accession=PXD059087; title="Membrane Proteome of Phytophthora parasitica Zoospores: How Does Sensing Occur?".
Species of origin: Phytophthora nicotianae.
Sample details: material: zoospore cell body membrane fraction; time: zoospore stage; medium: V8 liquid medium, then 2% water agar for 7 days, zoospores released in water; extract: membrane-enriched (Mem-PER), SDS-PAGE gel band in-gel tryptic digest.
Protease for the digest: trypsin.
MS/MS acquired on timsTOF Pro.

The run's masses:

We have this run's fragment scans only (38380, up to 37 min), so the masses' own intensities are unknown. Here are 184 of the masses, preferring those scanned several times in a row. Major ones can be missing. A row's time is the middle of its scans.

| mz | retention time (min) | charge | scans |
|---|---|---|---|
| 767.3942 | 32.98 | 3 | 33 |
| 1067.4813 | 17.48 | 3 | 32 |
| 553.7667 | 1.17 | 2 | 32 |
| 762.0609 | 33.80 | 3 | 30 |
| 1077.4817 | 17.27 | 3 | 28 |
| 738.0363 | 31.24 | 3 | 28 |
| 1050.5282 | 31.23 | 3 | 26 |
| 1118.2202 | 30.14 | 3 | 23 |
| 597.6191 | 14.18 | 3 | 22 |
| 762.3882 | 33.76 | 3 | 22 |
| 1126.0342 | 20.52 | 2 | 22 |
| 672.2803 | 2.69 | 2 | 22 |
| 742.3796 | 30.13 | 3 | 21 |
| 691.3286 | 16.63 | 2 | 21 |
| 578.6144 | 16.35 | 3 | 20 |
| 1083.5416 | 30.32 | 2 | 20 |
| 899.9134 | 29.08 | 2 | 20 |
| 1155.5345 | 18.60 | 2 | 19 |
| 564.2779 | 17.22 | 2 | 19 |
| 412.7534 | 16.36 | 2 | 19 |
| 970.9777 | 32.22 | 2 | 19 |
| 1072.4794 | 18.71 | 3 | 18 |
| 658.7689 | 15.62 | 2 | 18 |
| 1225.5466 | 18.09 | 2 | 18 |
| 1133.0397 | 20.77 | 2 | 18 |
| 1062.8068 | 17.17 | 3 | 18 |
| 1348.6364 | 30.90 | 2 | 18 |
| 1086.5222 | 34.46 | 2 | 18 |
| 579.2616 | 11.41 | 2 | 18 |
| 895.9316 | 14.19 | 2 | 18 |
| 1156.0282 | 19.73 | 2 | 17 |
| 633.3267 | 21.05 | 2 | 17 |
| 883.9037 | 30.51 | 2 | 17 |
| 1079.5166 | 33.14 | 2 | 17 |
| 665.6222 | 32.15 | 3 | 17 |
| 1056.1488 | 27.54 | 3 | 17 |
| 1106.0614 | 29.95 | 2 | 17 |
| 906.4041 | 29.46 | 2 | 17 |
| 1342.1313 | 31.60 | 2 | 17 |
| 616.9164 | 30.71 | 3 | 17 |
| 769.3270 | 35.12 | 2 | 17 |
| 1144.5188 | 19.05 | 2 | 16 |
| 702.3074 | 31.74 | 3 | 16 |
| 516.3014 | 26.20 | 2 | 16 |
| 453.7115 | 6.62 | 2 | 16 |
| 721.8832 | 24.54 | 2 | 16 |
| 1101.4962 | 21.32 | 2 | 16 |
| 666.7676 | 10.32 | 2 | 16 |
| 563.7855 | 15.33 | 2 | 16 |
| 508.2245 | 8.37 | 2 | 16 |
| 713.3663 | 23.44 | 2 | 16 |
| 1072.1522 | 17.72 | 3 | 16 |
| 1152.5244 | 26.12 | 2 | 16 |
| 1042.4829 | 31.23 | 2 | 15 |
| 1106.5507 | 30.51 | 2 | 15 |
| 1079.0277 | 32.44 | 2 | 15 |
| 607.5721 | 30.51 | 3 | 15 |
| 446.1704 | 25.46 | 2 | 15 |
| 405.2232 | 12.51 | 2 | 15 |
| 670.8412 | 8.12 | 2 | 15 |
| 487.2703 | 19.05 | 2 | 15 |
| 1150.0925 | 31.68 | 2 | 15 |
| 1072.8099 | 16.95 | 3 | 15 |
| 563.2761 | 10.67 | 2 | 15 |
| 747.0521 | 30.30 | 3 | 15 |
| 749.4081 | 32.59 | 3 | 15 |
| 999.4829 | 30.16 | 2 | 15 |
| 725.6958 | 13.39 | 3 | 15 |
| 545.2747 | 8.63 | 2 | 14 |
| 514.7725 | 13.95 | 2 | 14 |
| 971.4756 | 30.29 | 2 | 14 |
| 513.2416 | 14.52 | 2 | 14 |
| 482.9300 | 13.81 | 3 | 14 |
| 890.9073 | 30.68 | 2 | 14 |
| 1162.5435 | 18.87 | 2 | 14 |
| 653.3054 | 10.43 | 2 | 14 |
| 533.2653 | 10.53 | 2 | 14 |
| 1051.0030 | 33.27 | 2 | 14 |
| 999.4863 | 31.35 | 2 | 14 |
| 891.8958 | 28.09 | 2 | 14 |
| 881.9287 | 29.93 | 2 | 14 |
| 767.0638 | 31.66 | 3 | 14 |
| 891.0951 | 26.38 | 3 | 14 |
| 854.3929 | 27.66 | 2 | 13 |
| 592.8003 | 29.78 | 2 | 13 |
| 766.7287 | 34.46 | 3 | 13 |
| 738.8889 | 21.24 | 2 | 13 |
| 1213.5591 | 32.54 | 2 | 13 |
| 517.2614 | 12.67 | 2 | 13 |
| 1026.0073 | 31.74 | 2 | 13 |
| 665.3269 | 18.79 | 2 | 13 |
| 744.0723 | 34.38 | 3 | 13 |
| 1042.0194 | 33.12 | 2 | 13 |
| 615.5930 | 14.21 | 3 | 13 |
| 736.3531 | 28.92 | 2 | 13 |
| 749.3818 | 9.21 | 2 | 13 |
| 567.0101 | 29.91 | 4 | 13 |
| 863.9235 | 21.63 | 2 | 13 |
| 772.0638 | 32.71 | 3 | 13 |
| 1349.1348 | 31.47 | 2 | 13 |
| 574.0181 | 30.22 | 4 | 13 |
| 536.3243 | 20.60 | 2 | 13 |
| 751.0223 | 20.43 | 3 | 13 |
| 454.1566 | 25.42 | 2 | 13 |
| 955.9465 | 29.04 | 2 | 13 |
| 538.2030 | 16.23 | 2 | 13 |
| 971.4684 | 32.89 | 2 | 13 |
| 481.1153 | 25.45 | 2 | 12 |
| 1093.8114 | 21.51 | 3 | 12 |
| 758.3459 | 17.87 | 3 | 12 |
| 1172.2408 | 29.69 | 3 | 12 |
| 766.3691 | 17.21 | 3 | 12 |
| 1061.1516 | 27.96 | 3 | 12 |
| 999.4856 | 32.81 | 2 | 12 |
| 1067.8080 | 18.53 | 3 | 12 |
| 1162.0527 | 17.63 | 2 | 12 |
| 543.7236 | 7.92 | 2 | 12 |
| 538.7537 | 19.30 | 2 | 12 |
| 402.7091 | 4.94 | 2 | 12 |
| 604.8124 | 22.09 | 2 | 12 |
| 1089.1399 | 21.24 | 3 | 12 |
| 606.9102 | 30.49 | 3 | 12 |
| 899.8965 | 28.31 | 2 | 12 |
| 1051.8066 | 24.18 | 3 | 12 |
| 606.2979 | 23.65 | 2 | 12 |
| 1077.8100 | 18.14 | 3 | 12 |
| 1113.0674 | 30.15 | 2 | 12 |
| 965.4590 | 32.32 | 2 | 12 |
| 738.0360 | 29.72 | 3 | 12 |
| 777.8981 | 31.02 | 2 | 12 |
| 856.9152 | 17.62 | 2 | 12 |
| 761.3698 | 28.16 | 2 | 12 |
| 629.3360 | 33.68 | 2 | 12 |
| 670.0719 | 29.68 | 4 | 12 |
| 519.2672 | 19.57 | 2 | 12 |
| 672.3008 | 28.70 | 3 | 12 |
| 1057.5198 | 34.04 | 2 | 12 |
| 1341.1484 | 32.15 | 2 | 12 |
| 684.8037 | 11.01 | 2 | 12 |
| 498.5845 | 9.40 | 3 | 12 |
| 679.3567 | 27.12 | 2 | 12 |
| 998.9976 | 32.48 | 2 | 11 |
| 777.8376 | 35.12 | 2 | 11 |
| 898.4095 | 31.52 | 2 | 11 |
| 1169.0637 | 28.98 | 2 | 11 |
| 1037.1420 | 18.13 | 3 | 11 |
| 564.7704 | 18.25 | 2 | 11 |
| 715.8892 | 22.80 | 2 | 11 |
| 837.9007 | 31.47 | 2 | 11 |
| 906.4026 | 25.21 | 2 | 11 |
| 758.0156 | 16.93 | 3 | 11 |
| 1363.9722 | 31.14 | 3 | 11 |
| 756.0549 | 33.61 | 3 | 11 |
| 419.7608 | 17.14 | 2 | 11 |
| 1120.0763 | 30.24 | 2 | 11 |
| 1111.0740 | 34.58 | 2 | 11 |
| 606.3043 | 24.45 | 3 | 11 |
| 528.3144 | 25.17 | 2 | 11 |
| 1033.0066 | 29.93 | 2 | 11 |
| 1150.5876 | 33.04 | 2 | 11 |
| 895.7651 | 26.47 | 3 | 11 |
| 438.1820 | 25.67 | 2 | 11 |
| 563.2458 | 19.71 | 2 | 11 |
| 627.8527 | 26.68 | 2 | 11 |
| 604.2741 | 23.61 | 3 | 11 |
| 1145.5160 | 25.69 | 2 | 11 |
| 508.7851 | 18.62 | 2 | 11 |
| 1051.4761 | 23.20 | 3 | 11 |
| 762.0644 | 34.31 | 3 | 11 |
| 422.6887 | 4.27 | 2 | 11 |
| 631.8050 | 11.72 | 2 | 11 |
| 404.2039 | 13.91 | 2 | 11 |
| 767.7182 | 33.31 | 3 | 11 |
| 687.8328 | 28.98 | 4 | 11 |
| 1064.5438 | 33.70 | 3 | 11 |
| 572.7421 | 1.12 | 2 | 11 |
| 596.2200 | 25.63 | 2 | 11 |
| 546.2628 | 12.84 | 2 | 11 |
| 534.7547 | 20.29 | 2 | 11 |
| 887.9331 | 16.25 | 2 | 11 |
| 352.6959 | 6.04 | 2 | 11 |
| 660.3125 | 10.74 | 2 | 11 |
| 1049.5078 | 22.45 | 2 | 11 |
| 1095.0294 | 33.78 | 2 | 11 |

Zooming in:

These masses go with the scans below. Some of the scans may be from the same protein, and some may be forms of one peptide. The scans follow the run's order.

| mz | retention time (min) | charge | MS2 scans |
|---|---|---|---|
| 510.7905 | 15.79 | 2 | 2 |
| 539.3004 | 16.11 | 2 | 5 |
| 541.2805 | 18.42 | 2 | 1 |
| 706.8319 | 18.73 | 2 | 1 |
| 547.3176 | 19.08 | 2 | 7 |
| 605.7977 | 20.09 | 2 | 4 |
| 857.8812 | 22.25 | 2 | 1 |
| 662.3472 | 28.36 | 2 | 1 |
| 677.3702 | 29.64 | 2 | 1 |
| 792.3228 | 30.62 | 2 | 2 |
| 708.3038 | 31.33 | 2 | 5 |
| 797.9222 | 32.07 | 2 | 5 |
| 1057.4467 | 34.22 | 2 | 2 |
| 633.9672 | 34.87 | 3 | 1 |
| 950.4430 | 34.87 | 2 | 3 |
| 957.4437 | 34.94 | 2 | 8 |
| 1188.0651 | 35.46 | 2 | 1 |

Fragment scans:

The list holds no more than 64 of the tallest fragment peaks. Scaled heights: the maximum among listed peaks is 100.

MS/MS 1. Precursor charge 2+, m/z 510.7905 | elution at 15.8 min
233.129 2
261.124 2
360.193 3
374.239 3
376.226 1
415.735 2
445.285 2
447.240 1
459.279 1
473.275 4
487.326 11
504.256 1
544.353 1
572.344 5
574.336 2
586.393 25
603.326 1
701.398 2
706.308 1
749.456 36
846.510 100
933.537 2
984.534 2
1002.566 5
Likeliest peptide: SSPYVIVQK 99%
Protein: Uncharacterized protein (AM587_10004340, A0A0W8CW84)
Fragment matches: 846.510 [y(7)], 749.456 [y(6)], 586.393 [y(5)], 487.326 [y(4)], 572.344 [internal-PYVIV], 473.275 [internal-PYVI], 360.193 [internal-PYV], 374.239 [y(3)], 933.537 [y(8)], 233.129 [internal-PY-CO], 261.124 [internal-PY], 376.226 [internal-YVI]

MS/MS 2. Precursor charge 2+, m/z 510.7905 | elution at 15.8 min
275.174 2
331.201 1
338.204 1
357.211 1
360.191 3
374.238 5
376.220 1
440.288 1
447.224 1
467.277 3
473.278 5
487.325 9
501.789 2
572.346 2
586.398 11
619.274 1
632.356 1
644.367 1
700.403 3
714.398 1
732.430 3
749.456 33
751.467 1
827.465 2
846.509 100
Same precursor as scan 1 and at about the same time. Shared peaks include scan 1's y(3), y(4), y(5), y(6) and y(7).
Likeliest peptide: SSPYVIVQK 99%
Protein: Uncharacterized protein (AM587_10004340, A0A0W8CW84)
Fragment matches: 846.509 [y(7)], 749.456 [y(6)], 586.398 [y(5)], 487.325 [y(4)], 473.278 [internal-PYVI], 374.238 [y(3)], 360.191 [internal-PYV], 732.430 [y(6)-NH3], 467.277 [y(8)^2+], 700.403 [internal-PYVIVQ], 572.346 [internal-PYVIV], 275.174 [y(2)], 501.789 [precursor-H2O^2+], 357.211 [y(3)-NH3], 440.288 [internal-VIVQ], 447.224 [internal-SPYV]

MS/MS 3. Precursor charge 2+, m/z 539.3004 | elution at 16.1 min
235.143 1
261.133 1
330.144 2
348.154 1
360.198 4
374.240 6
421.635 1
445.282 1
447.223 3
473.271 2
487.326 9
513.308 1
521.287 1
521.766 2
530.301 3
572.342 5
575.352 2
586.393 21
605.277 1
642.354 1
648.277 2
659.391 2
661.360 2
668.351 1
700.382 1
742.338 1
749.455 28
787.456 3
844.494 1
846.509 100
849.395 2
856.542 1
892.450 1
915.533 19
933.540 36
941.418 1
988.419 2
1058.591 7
Compared with scan 1, the neutral mass is about 57.02 Da heavier. The peaks in common include scan 1's y(3), y(4), y(5), y(6), y(7) and y(8).
Likeliest peptide: GSSPYVIVQK 99%
Protein: Uncharacterized protein (AM587_10004340, A0A0W8CW84)
Fragment matches: 846.509 [y(7)], 933.540 [y(8)], 749.455 [y(6)], 586.393 [y(5)], 915.533 [y(8)-H2O], 487.326 [y(4)], 374.240 [y(3)], 572.342 [internal-PYVIV], 530.301 [precursor-H2O^2+], 447.223 [internal-SPYV], 330.144 [internal-SPY-H2O], 348.154 [internal-SPY]

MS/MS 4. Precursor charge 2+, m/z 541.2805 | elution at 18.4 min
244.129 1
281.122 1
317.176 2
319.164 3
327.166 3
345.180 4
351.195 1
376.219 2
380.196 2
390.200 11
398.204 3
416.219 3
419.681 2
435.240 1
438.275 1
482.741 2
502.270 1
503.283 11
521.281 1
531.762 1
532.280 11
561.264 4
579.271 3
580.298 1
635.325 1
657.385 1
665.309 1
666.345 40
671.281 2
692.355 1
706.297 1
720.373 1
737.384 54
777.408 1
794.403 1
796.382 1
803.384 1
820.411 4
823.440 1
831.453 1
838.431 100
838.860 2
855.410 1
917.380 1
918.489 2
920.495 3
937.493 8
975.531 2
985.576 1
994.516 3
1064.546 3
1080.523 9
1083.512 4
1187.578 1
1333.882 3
Likeliest peptide: SGVTAYLADGK 99%
Protein: Uncharacterized protein (AM587_10004340, A0A0W8CW84)
Fragment matches: 838.431 [y(8)], 737.384 [y(7)], 666.345 [y(6)], 390.200 [y(4)], 503.283 [y(5)], 532.280 [precursor-H2O^2+], 937.493 [y(9)], 345.180 [b(4)], 561.264 [b(6)-H2O], 820.411 [y(8)-H2O], 579.271 [b(6)], 319.164 [y(3)], 416.219 [b(5)], 994.516 [y(10)], 327.166 [b(4)-H2O], 398.204 [b(5)-H2O], 244.129 [b(3)], 692.355 [b(7)]

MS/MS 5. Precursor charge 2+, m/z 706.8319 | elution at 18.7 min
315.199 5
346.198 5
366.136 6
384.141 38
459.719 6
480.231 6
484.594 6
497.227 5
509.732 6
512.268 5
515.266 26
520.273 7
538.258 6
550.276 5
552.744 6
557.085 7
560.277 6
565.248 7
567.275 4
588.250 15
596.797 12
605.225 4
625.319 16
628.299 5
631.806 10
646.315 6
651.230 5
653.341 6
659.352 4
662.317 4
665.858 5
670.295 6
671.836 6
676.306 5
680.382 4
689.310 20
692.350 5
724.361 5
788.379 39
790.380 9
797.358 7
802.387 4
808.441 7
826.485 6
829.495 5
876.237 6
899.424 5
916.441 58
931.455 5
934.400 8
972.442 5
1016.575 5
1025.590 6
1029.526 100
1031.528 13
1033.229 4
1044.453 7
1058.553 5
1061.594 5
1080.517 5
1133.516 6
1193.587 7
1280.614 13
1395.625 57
Likeliest peptide: KADDSATVQLYSD 80%
Protein: Uncharacterized protein (AM587_10004340, A0A0W8CW84), if the peptide is right
Fragment matches: 1029.526 [b(10)], 916.441 [b(9)], 788.379 [b(8)], 384.141 [y(3)], 515.266 [b(10)^2+], 689.310 [b(7)], 596.797 [b(11)^2+], 631.806 [b(12)-NH3^2+], 724.361 [y(6)], 497.227 [y(4)]

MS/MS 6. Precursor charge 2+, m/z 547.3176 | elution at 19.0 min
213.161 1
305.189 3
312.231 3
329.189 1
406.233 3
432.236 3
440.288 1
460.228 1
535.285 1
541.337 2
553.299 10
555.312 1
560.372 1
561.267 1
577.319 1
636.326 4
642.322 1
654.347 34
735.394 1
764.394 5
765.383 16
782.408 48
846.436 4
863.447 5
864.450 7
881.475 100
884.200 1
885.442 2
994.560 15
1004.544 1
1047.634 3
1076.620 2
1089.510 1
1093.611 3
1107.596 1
Likeliest peptide: VIVQTFTTGK 99%
Protein: Uncharacterized protein (AM587_10004340, A0A0W8CW84)
Fragment matches: 881.475 [y(8)], 782.408 [y(7)], 654.347 [y(6)], 765.383 [y(7)-NH3], 994.560 [y(9)], 553.299 [y(5)], 864.450 [y(8)-NH3], 764.394 [y(7)-H2O], 406.233 [y(4)], 312.231 [b(3)], 432.236 [y(8)-H2O^2+], 541.337 [b(5)], 213.161 [b(2)], 440.288 [b(4)], 535.285 [y(5)-H2O]

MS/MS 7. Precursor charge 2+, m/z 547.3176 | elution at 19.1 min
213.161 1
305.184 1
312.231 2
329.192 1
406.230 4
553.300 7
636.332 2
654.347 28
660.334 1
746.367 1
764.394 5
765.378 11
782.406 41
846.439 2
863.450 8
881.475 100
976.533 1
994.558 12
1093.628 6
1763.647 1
The same precursor as scan 6 and at about the same time. The peaks in common include that scan's b(2), b(3), y(4), y(5), y(6), y(7), y(8) and y(9).
Likeliest peptide: VIVQTFTTGK 99%
Protein: Uncharacterized protein (AM587_10004340, A0A0W8CW84)
Fragment matches: 881.475 [y(8)], 782.406 [y(7)], 654.347 [y(6)], 994.558 [y(9)], 765.378 [y(7)-NH3], 553.300 [y(5)], 1093.628 [precursor], 764.394 [y(7)-H2O], 406.230 [y(4)], 636.332 [y(6)-H2O], 312.231 [b(3)], 305.184 [y(3)], 213.161 [b(2)]

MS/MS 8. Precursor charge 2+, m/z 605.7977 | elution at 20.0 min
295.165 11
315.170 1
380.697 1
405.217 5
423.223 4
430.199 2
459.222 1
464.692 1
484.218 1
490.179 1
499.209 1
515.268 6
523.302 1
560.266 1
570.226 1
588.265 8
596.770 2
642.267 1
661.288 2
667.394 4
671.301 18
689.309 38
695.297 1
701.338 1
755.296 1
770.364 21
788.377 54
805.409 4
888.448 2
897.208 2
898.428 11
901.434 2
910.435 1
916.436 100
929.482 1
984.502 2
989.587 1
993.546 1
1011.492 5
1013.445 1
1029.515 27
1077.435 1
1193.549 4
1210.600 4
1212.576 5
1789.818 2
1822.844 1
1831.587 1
Likeliest peptide: KADDSATVQLY 99%
Protein: Uncharacterized protein (AM587_10004340, A0A0W8CW84)
Fragment matches: 916.436 [b(9)], 788.377 [b(8)], 689.309 [b(7)], 1029.515 [b(10)], 770.364 [b(8)-H2O], 671.301 [b(7)-H2O], 295.165 [y(2)], 898.428 [b(9)-H2O], 588.265 [b(6)], 515.268 [b(10)^2+], 1011.492 [b(10)-H2O], 1210.600 [precursor], 423.223 [y(3)], 430.199 [b(4)], 560.266 [a(6)], 499.209 [b(5)-H2O], 315.170 [b(3)]

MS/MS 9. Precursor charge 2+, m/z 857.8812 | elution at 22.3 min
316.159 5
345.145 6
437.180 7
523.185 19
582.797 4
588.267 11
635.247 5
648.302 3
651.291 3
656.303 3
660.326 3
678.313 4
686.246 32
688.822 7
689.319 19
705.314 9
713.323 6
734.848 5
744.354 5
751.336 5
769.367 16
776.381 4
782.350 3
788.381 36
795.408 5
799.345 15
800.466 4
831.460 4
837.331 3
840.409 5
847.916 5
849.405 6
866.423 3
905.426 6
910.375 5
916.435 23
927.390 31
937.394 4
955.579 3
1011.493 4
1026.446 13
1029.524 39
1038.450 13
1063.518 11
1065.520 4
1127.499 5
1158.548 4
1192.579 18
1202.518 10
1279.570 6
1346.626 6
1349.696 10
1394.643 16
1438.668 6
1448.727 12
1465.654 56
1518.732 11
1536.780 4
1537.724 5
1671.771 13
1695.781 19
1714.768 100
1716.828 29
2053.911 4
Relative to scan 8, the neutral mass is about 504.17 Da heavier. Shared peaks include scan 8's b(6), b(7), b(8), b(9) and b(10). Moved by the same mass: that scan's y(2) to 799.345 (y(7) here), y(3) to 927.390 (y(8) here).
Likeliest peptide: KADDSATVQLYSDAAC(cam) 99%
Protein: Uncharacterized protein (AM587_10004340, A0A0W8CW84)
Fragment matches: 1714.768 [precursor], 1465.654 [b(14)], 1029.524 [b(10)], 788.381 [b(8)], 686.246 [y(6)], 927.390 [y(8)], 916.435 [b(9)], 689.319 [b(7)], 523.185 [y(5)], 1192.579 [b(11)], 1394.643 [b(13)], 799.345 [y(7)], 1026.446 [y(9)], 588.267 [b(6)], 1518.732 [b(15)-H2O], 688.822 [b(13)-H2O^2+], 1127.499 [y(10)], 910.375 [y(8)-NH3], 1011.493 [b(10)-H2O]

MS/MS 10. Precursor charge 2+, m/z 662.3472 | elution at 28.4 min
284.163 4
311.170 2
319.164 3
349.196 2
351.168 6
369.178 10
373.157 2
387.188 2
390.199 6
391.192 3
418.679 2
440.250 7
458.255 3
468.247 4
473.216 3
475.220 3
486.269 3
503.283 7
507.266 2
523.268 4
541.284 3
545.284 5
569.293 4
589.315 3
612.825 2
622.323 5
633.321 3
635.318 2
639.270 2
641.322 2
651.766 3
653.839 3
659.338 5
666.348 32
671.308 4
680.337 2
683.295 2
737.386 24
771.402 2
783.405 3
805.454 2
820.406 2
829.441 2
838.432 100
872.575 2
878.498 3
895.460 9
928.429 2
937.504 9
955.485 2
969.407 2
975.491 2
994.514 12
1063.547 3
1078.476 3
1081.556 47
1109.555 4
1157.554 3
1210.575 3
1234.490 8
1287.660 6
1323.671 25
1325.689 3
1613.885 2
Against scan 4, this peptide measures about 242.13 Da heavier. Shared peaks include that scan's y(3), y(4), y(5), y(6), y(7), y(8), y(9) and y(10).
Likeliest peptide: ELSGVTAYLADGK 99%
Protein: Uncharacterized protein (AM587_10004340, A0A0W8CW84)
Fragment matches: 838.432 [y(8)], 1081.556 [y(11)], 666.348 [y(6)], 737.386 [y(7)], 994.514 [y(10)], 369.178 [b(4)-H2O], 937.504 [y(9)], 503.283 [y(5)], 390.199 [y(4)], 468.247 [b(5)-H2O], 569.293 [b(6)-H2O], 319.164 [y(3)], 541.284 [y(11)^2+], 1063.547 [y(11)-H2O], 653.839 [precursor-NH3^2+], 589.315 [y(12)-NH3^2+], 387.188 [b(4)]

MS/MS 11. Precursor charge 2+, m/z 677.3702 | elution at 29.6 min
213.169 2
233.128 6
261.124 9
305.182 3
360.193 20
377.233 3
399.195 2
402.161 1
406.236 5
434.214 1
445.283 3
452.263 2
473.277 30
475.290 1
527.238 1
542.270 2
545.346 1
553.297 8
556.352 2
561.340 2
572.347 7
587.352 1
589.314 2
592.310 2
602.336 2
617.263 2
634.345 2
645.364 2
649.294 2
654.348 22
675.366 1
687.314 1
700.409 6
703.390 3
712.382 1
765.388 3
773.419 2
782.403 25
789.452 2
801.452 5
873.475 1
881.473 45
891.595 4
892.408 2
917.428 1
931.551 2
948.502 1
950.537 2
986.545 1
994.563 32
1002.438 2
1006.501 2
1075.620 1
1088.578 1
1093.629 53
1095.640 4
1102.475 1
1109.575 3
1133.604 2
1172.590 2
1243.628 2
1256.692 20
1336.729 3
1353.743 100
Compared with scan 6, this peptide measures about 260.11 Da heavier. Shared peaks include that scan's y(4), y(5), y(6), y(7), y(8) and y(9). Moved by the same mass: scan 6's b(2) to 473.277 (b(4) here), b(3) to 572.347 (b(5) here), b(4) to 700.409 (b(6) here), b(5) to 801.452 (b(7) here).
Likeliest peptide: PYVIVQTFTTGK 99%
Protein: Uncharacterized protein (AM587_10004340, A0A0W8CW84)
Fragment matches: 1353.743 [precursor], 1093.629 [y(10)], 881.473 [y(8)], 994.563 [y(9)], 473.277 [b(4)], 782.403 [y(7)], 654.348 [y(6)], 360.193 [b(3)], 1256.692 [y(11)], 261.124 [b(2)], 553.297 [y(5)], 572.347 [b(5)], 233.128 [a(2)], 700.409 [b(6)], 406.236 [y(4)], 801.452 [b(7)], 765.388 [y(7)-NH3], 305.182 [y(3)], 445.283 [a(4)], 1133.604 [b(10)-NH3], 1075.620 [y(10)-H2O], 475.290 [internal-YVIV]

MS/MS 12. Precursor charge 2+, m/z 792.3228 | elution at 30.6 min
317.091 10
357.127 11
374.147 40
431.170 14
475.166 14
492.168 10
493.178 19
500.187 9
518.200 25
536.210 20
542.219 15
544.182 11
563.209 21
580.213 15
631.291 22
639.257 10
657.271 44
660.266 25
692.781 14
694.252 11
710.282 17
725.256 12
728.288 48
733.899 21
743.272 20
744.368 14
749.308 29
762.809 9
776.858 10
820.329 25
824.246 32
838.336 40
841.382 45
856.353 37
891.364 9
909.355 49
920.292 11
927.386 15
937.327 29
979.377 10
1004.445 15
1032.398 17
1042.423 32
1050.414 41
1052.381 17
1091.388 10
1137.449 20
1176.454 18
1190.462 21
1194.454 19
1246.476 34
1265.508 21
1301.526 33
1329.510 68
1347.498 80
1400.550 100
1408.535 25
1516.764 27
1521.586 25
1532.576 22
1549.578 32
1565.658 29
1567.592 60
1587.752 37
Likeliest peptide: C(cam)SSASSYLADM(ox)GTAF 99%
Protein: Uncharacterized protein (AM587_10004340, A0A0W8CW84)
Fragment matches: 1400.550 [b(14)-H2O], 1347.498 [b(13)], 1329.510 [b(13)-H2O], 728.288 [y(7)], 841.382 [y(8)], 838.336 [b(8)-H2O], 856.353 [b(8)], 1246.476 [b(12)], 1042.423 [b(10)], 743.272 [b(7)], 493.178 [b(5)], 710.282 [y(7)-H2O], 927.386 [b(9)], 542.219 [y(5)], 580.213 [b(6)], 1004.445 [y(9)], 475.166 [b(5)-H2O], 725.256 [b(7)-H2O], 639.257 [y(6)-H2O], 317.091 [b(3)-H2O]

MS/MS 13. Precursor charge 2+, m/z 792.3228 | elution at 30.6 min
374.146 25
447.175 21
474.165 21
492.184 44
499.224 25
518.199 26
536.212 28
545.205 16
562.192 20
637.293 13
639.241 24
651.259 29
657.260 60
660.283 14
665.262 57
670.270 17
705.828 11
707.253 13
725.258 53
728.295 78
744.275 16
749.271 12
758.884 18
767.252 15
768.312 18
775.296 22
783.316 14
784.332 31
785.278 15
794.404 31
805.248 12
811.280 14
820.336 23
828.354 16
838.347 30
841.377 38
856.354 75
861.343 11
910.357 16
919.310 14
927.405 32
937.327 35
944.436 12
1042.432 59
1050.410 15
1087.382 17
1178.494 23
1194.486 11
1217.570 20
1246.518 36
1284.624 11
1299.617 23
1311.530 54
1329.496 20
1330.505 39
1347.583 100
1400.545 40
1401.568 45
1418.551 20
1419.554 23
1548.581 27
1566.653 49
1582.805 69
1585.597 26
The same precursor as scan 12 and at about the same time. Shared peaks include that scan's b(8), b(9), b(10), y(7) and y(8).
Likeliest peptide: C(cam)SSASSYLADM(ox)GTAF 90%
Protein: Uncharacterized protein (AM587_10004340, A0A0W8CW84)
Fragment matches: 728.295 [y(7)], 856.354 [b(8)], 657.260 [y(6)], 1042.432 [b(10)], 725.258 [b(7)-H2O], 1400.545 [b(14)-H2O], 841.377 [y(8)], 927.405 [b(9)], 838.347 [b(8)-H2O], 639.241 [y(6)-H2O], 1178.494 [y(11)], 1419.554 [b(14) M+1], 1329.496 [b(13)-H2O], 562.192 [b(6)-H2O], 1418.551 [b(14)], 828.354 [a(8)], 783.316 [precursor-H2O^2+]

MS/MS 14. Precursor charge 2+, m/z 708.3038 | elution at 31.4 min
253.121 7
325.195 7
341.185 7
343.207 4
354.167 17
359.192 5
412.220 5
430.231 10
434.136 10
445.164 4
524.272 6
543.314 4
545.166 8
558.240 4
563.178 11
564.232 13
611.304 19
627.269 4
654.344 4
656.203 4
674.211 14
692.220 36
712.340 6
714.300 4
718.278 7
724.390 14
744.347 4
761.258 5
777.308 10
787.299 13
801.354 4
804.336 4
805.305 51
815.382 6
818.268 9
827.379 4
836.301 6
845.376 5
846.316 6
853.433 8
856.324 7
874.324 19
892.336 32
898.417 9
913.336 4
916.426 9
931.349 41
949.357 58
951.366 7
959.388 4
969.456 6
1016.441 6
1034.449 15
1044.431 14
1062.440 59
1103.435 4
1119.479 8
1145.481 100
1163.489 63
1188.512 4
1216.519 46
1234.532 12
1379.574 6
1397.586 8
Likeliest peptide: SC(cam)ADEELSGITAY 99%
Protein: Uncharacterized protein (AM587_10004340, A0A0W8CW84)
Fragment matches: 1145.481 [b(11)-H2O], 1163.489 [b(11)], 1062.440 [b(10)], 949.357 [b(9)], 805.305 [b(7)], 1216.519 [b(12)-H2O], 931.349 [b(9)-H2O], 692.220 [b(6)], 892.336 [b(8)], 611.304 [y(6)], 874.324 [b(8)-H2O], 354.167 [y(3)], 1034.449 [a(10)], 674.211 [b(6)-H2O], 724.390 [y(7)], 1044.431 [b(10)-H2O], 787.299 [b(7)-H2O], 1234.532 [b(12)], 563.178 [b(5)], 777.308 [a(7)], 434.136 [b(4)], 545.166 [b(5)-H2O], 853.433 [y(8)], 253.121 [y(2)], 524.272 [y(5)], 359.192 [internal-SGIT]

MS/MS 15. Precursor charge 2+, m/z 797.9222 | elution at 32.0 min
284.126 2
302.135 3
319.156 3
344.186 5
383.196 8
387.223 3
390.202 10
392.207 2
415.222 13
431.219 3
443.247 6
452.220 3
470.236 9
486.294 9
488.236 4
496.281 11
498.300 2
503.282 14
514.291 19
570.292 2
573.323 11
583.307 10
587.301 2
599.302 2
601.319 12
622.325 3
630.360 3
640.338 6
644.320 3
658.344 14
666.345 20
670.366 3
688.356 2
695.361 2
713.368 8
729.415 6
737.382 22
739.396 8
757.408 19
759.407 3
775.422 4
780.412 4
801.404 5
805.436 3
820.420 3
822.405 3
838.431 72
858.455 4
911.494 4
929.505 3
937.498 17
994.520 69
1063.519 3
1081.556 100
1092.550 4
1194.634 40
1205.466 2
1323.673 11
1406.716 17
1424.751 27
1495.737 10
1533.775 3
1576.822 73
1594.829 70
Against scan 10, this peptide measures about 271.15 Da heavier. Shared peaks include that scan's y(4), y(5), y(6), y(7), y(8), y(9), y(10) and y(11). Shifted by that mass: scan 10's b(4) to 658.344 (b(7) here).
Likeliest peptide: VATELSGVTAYLADGK 99%
Protein: Uncharacterized protein (AM587_10004340, A0A0W8CW84)
Fragment matches: 1081.556 [y(11)], 838.431 [y(8)], 1594.829 [precursor], 994.520 [y(10)], 1194.634 [y(12)], 737.382 [y(7)], 666.345 [y(6)], 757.408 [b(8)], 514.291 [b(5)], 937.498 [y(9)], 1406.716 [y(14)-H2O], 503.282 [y(5)], 658.344 [b(7)], 601.319 [b(6)], 1323.673 [y(13)], 573.323 [a(6)], 496.281 [b(5)-H2O], 583.307 [b(6)-H2O], 390.202 [y(4)], 486.294 [a(5)], 383.196 [b(4)-H2O], 739.396 [b(8)-H2O], 640.338 [b(7)-H2O], 729.415 [a(8)], 858.455 [b(9)], 911.494 [b(10)-H2O], 1092.550 [b(11)], 820.420 [y(8)-H2O], 302.135 [y(3)-NH3], 929.505 [b(10)], 319.156 [y(3)]

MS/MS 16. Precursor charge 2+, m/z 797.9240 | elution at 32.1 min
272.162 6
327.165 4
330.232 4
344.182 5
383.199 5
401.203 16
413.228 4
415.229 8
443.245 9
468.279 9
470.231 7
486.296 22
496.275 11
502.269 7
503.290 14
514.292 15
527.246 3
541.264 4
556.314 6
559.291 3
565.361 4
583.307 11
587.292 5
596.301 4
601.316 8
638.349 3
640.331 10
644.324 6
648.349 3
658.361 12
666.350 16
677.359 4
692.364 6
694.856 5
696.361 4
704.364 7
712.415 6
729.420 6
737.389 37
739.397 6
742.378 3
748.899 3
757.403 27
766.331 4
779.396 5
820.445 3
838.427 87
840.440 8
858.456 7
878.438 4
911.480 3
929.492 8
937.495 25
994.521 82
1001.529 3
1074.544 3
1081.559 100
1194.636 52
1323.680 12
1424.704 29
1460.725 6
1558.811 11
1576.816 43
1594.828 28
The same precursor as scan 15 and at about the same time. Shared peaks include that scan's y(6), y(7), y(8), y(9), y(10), y(11), y(12) and y(13).
Likeliest peptide: VATELSGVTAYLADGK 99%
Protein: Uncharacterized protein (AM587_10004340, A0A0W8CW84)
Fragment matches: 1081.559 [y(11)], 838.427 [y(8)], 994.521 [y(10)], 1194.636 [y(12)], 737.389 [y(7)], 1424.704 [y(14)], 1594.828 [precursor], 757.403 [b(8)], 937.495 [y(9)], 486.296 [a(5)], 401.203 [b(4)], 666.350 [y(6)], 514.292 [b(5)], 503.290 [y(5)], 1323.680 [y(13)], 496.275 [b(5)-H2O], 583.307 [b(6)-H2O], 640.331 [b(7)-H2O], 840.440 [b(9)-H2O], 929.492 [b(10)], 601.316 [b(6)], 704.364 [y(14)-NH3^2+], 858.456 [b(9)], 739.397 [b(8)-H2O], 272.162 [b(3)], 383.199 [b(4)-H2O], 344.182 [internal-TEL], 1074.544 [b(11)-H2O], 911.480 [b(10)-H2O]

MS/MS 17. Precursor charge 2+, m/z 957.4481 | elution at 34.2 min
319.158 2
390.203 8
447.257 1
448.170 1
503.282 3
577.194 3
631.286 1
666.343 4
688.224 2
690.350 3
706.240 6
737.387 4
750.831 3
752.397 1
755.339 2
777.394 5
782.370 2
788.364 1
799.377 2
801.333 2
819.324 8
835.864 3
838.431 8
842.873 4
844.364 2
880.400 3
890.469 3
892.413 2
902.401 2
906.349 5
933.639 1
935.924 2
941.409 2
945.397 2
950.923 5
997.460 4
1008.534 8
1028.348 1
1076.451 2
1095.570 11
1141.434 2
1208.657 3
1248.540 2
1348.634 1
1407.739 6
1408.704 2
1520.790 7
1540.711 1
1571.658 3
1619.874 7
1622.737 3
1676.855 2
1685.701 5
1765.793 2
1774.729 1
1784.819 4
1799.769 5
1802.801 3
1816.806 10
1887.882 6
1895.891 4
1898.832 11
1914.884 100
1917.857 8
Likeliest peptide: none found

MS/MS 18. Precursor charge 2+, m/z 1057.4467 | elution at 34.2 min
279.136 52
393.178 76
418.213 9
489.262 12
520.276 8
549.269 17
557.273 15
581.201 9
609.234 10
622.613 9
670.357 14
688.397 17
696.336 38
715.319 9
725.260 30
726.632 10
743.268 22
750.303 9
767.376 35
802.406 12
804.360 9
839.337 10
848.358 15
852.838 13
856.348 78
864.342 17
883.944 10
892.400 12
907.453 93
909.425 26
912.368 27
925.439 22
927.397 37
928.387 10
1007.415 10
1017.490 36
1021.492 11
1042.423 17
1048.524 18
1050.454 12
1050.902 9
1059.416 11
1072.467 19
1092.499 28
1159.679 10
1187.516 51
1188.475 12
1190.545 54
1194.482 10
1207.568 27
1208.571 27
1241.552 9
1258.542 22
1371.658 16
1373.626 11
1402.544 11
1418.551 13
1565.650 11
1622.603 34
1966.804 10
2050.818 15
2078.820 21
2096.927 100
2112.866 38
Relative to scan 12, this peptide measures about 530.25 Da heavier. The peaks in common include that scan's b(7), b(8), b(9) and b(10). Shifted by that mass: that scan's y(5) to 1072.467 (y(10) here), y(7) to 1258.542 (y(12) here).
Likeliest peptide: C(cam)SSASSYLADM(ox)GTAFGVNPY 99%
Protein: Uncharacterized protein (AM587_10004340, A0A0W8CW84)
Fragment matches: 856.348 [b(8)], 393.178 [y(3)], 279.136 [y(2)], 1187.516 [y(11)], 696.336 [y(6)], 927.397 [b(9)], 767.376 [y(7)], 725.260 [b(7)-H2O], 925.439 [y(9)], 1258.542 [y(12)], 743.268 [b(7)], 1072.467 [y(10)], 1042.423 [b(10)], 549.269 [y(5)], 1418.551 [b(14)], 1565.650 [b(15)], 418.213 [internal-FGVN]

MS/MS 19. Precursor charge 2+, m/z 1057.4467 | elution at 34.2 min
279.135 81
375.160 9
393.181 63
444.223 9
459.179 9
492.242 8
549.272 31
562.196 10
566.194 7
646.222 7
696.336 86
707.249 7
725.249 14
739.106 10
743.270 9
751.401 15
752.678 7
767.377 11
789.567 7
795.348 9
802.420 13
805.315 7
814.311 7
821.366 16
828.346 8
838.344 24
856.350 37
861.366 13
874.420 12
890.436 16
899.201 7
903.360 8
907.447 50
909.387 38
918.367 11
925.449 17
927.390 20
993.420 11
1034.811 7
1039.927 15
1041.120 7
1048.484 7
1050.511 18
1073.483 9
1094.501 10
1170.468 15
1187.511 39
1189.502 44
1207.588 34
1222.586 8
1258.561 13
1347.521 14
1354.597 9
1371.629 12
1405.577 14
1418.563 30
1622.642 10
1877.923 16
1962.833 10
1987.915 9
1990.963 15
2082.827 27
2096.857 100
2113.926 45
The same precursor as scan 18 and at about the same time. Shared peaks include that scan's y(2), y(3), y(5), y(6), y(7), y(9), y(11) and y(12).
Likeliest peptide: C(cam)SSASSYLADM(ox)GTAFGVNPY 99%
Protein: Uncharacterized protein (AM587_10004340, A0A0W8CW84)
Fragment matches: 696.336 [y(6)], 279.135 [y(2)], 393.181 [y(3)], 907.447 [y(9)-H2O], 1187.511 [y(11)], 909.387 [b(9)-H2O], 856.350 [b(8)], 549.272 [y(5)], 1418.563 [b(14)], 838.344 [b(8)-H2O], 927.390 [b(9)], 925.449 [y(9)], 1170.468 [y(11)-NH3], 1347.521 [b(13)], 725.249 [b(7)-H2O], 1258.561 [y(12)], 1371.629 [y(13)], 767.377 [y(7)], 562.196 [b(6)-H2O], 1622.642 [b(16)], 743.270 [b(7)], 1354.597 [y(13)-NH3], 492.242 [y(4)]

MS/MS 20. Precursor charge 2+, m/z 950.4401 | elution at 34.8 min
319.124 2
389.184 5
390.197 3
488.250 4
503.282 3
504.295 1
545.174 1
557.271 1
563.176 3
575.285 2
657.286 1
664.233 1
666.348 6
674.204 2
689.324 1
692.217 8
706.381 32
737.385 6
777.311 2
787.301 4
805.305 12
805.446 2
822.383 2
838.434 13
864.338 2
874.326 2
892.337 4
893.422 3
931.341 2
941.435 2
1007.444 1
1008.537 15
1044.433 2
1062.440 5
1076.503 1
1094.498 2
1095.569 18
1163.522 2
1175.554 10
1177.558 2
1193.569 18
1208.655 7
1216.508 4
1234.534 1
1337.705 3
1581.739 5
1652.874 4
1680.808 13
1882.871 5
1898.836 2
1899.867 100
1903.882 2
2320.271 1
Against scan 14, this peptide measures about 484.27 Da heavier. Shared peaks include that scan's b(5), b(6), b(7), b(8), b(10) and b(12). Moved by the same mass: that scan's y(2) to 737.385 (y(7) here), y(3) to 838.434 (y(8) here), y(5) to 1008.537 (y(10) here), y(6) to 1095.569 (y(11) here), y(7) to 1208.655 (y(12) here).
Likeliest peptide: SC(cam)ADEELSGITAYLADGK 99%
Protein: Uncharacterized protein (AM587_10004340, A0A0W8CW84)
Fragment matches: 1899.867 [precursor], 1095.569 [y(11)], 1008.537 [y(10)], 838.434 [y(8)], 805.305 [b(7)], 692.217 [b(6)], 1208.655 [y(12)], 737.385 [y(7)], 666.348 [y(6)], 1062.440 [b(10)], 787.301 [b(7)-H2O], 1216.508 [b(12)-H2O], 892.337 [b(8)], 563.176 [b(5)], 503.282 [y(5)], 1337.705 [y(13)], 390.197 [y(4)], 874.326 [b(8)-H2O], 941.435 [precursor-H2O^2+], 674.204 [b(6)-H2O], 777.311 [a(7)], 931.341 [b(9)-H2O], 1044.433 [b(10)-H2O], 864.338 [a(8)], 545.174 [b(5)-H2O], 1234.534 [b(12)]

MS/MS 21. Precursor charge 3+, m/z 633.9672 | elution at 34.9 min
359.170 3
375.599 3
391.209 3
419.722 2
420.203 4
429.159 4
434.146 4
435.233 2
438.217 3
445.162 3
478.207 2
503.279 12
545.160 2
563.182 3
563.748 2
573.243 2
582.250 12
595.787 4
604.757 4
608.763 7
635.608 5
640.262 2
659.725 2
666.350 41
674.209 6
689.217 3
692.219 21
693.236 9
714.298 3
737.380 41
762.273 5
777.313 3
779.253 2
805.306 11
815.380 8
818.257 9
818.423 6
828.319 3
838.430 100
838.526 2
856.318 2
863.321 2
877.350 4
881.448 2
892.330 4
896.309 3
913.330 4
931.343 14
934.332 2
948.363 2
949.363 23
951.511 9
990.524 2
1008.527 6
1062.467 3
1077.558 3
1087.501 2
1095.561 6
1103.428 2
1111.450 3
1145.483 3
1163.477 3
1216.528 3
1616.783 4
The same neutral mass as scan 20, in a different charge state and at about the same time. The peaks in common include scan 20's b(7), b(8), y(5), y(6), y(7), y(8), y(10) and y(11).
Likeliest peptide: SC(cam)ADEELSGITAYLADGK 90%
Protein: Uncharacterized protein (AM587_10004340, A0A0W8CW84)
Fragment matches: 838.430 [y(8)], 666.350 [y(6)], 737.380 [y(7)], 949.363 [b(9)], 692.219 [b(6)], 931.343 [b(9)-H2O], 503.279 [y(5)], 805.306 [b(7)], 951.511 [y(9)], 1008.527 [y(10)], 674.209 [b(6)-H2O], 1095.561 [y(11)], 892.330 [b(8)], 1163.477 [b(11)], 1077.558 [y(11)-H2O], 1145.483 [b(11)-H2O], 563.182 [b(5)], 1216.528 [b(12)-H2O], 419.722 [y(8)^2+], 545.160 [b(5)-H2O], 990.524 [y(10)-H2O]

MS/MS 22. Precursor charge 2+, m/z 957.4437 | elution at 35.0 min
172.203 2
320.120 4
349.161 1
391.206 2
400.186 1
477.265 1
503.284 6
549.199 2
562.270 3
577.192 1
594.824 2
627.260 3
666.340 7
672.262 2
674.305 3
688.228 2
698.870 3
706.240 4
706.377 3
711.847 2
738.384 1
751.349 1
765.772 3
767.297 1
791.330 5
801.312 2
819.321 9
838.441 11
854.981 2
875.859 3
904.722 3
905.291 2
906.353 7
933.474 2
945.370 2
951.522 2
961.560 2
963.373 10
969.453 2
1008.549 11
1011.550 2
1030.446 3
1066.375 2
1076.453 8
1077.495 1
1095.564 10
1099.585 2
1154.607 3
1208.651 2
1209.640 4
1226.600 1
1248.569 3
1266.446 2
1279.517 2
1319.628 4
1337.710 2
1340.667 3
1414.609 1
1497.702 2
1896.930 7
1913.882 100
Likeliest peptide: no confident match

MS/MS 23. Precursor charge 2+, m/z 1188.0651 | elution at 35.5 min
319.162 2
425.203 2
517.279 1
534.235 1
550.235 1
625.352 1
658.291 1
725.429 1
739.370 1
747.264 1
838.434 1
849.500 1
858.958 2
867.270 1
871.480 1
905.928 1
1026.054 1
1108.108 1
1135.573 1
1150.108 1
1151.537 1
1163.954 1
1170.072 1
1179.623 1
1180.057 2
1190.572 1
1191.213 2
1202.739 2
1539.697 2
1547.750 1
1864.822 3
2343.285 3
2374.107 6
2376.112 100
Likeliest peptide: YNSGQAC(cam)VATELSGVTAYLADGK 60%
Protein: Uncharacterized protein (AM587_10004340, A0A0W8CW84), if the peptide is right
Fragment matches: 319.162 [y(3)], 838.434 [y(8)], 550.235 [b(5)], 739.370 [y(15)-H2O^2+]

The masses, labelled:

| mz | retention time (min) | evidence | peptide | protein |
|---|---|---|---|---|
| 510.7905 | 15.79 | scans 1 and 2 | SSPYVIVQK | Uncharacterized protein (A0A0W8CW84) |
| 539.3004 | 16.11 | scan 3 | GSSPYVIVQK | Uncharacterized protein (A0A0W8CW84) |
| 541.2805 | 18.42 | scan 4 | SGVTAYLADGK | Uncharacterized protein (A0A0W8CW84) |
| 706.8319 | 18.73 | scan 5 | KADDSATVQLYSD (uncertain) | Uncharacterized protein (A0A0W8CW84), if the peptide is right |
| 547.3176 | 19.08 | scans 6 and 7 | VIVQTFTTGK | Uncharacterized protein (A0A0W8CW84) |
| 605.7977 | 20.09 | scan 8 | KADDSATVQLY | Uncharacterized protein (A0A0W8CW84) |
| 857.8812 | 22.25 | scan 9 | KADDSATVQLYSDAAC(cam) | Uncharacterized protein (A0A0W8CW84) |
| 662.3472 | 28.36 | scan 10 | ELSGVTAYLADGK | Uncharacterized protein (A0A0W8CW84) |
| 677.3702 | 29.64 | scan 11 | PYVIVQTFTTGK | Uncharacterized protein (A0A0W8CW84) |
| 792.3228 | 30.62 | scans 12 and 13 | C(cam)SSASSYLADM(ox)GTAF | Uncharacterized protein (A0A0W8CW84) |
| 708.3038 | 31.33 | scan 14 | SC(cam)ADEELSGITAY | Uncharacterized protein (A0A0W8CW84) |
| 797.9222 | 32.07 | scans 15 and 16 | VATELSGVTAYLADGK | Uncharacterized protein (A0A0W8CW84) |
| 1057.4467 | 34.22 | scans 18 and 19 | C(cam)SSASSYLADM(ox)GTAFGVNPY | Uncharacterized protein (A0A0W8CW84) |
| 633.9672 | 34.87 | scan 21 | SC(cam)ADEELSGITAYLADGK | Uncharacterized protein (A0A0W8CW84) |
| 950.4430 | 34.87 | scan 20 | SC(cam)ADEELSGITAYLADGK | Uncharacterized protein (A0A0W8CW84) |
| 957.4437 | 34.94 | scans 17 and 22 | unassigned | - |
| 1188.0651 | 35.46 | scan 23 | YNSGQAC(cam)VATELSGVTAYLADGK (uncertain) | Uncharacterized protein (A0A0W8CW84), if the peptide is right |

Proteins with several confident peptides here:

- Scans 1, 2, 3, 4, 6, 7, 8, 9, 10, 11, 12, 13, 14, 15, 16, 18, 19, 20 and 21: 13 peptides of Uncharacterized protein (AM587_10004340, A0A0W8CW84). These scans cover residues 264-273, 281-296, 311-326 and 573-620 of its 3014 residues. Scans 5 and 23 may belong here too.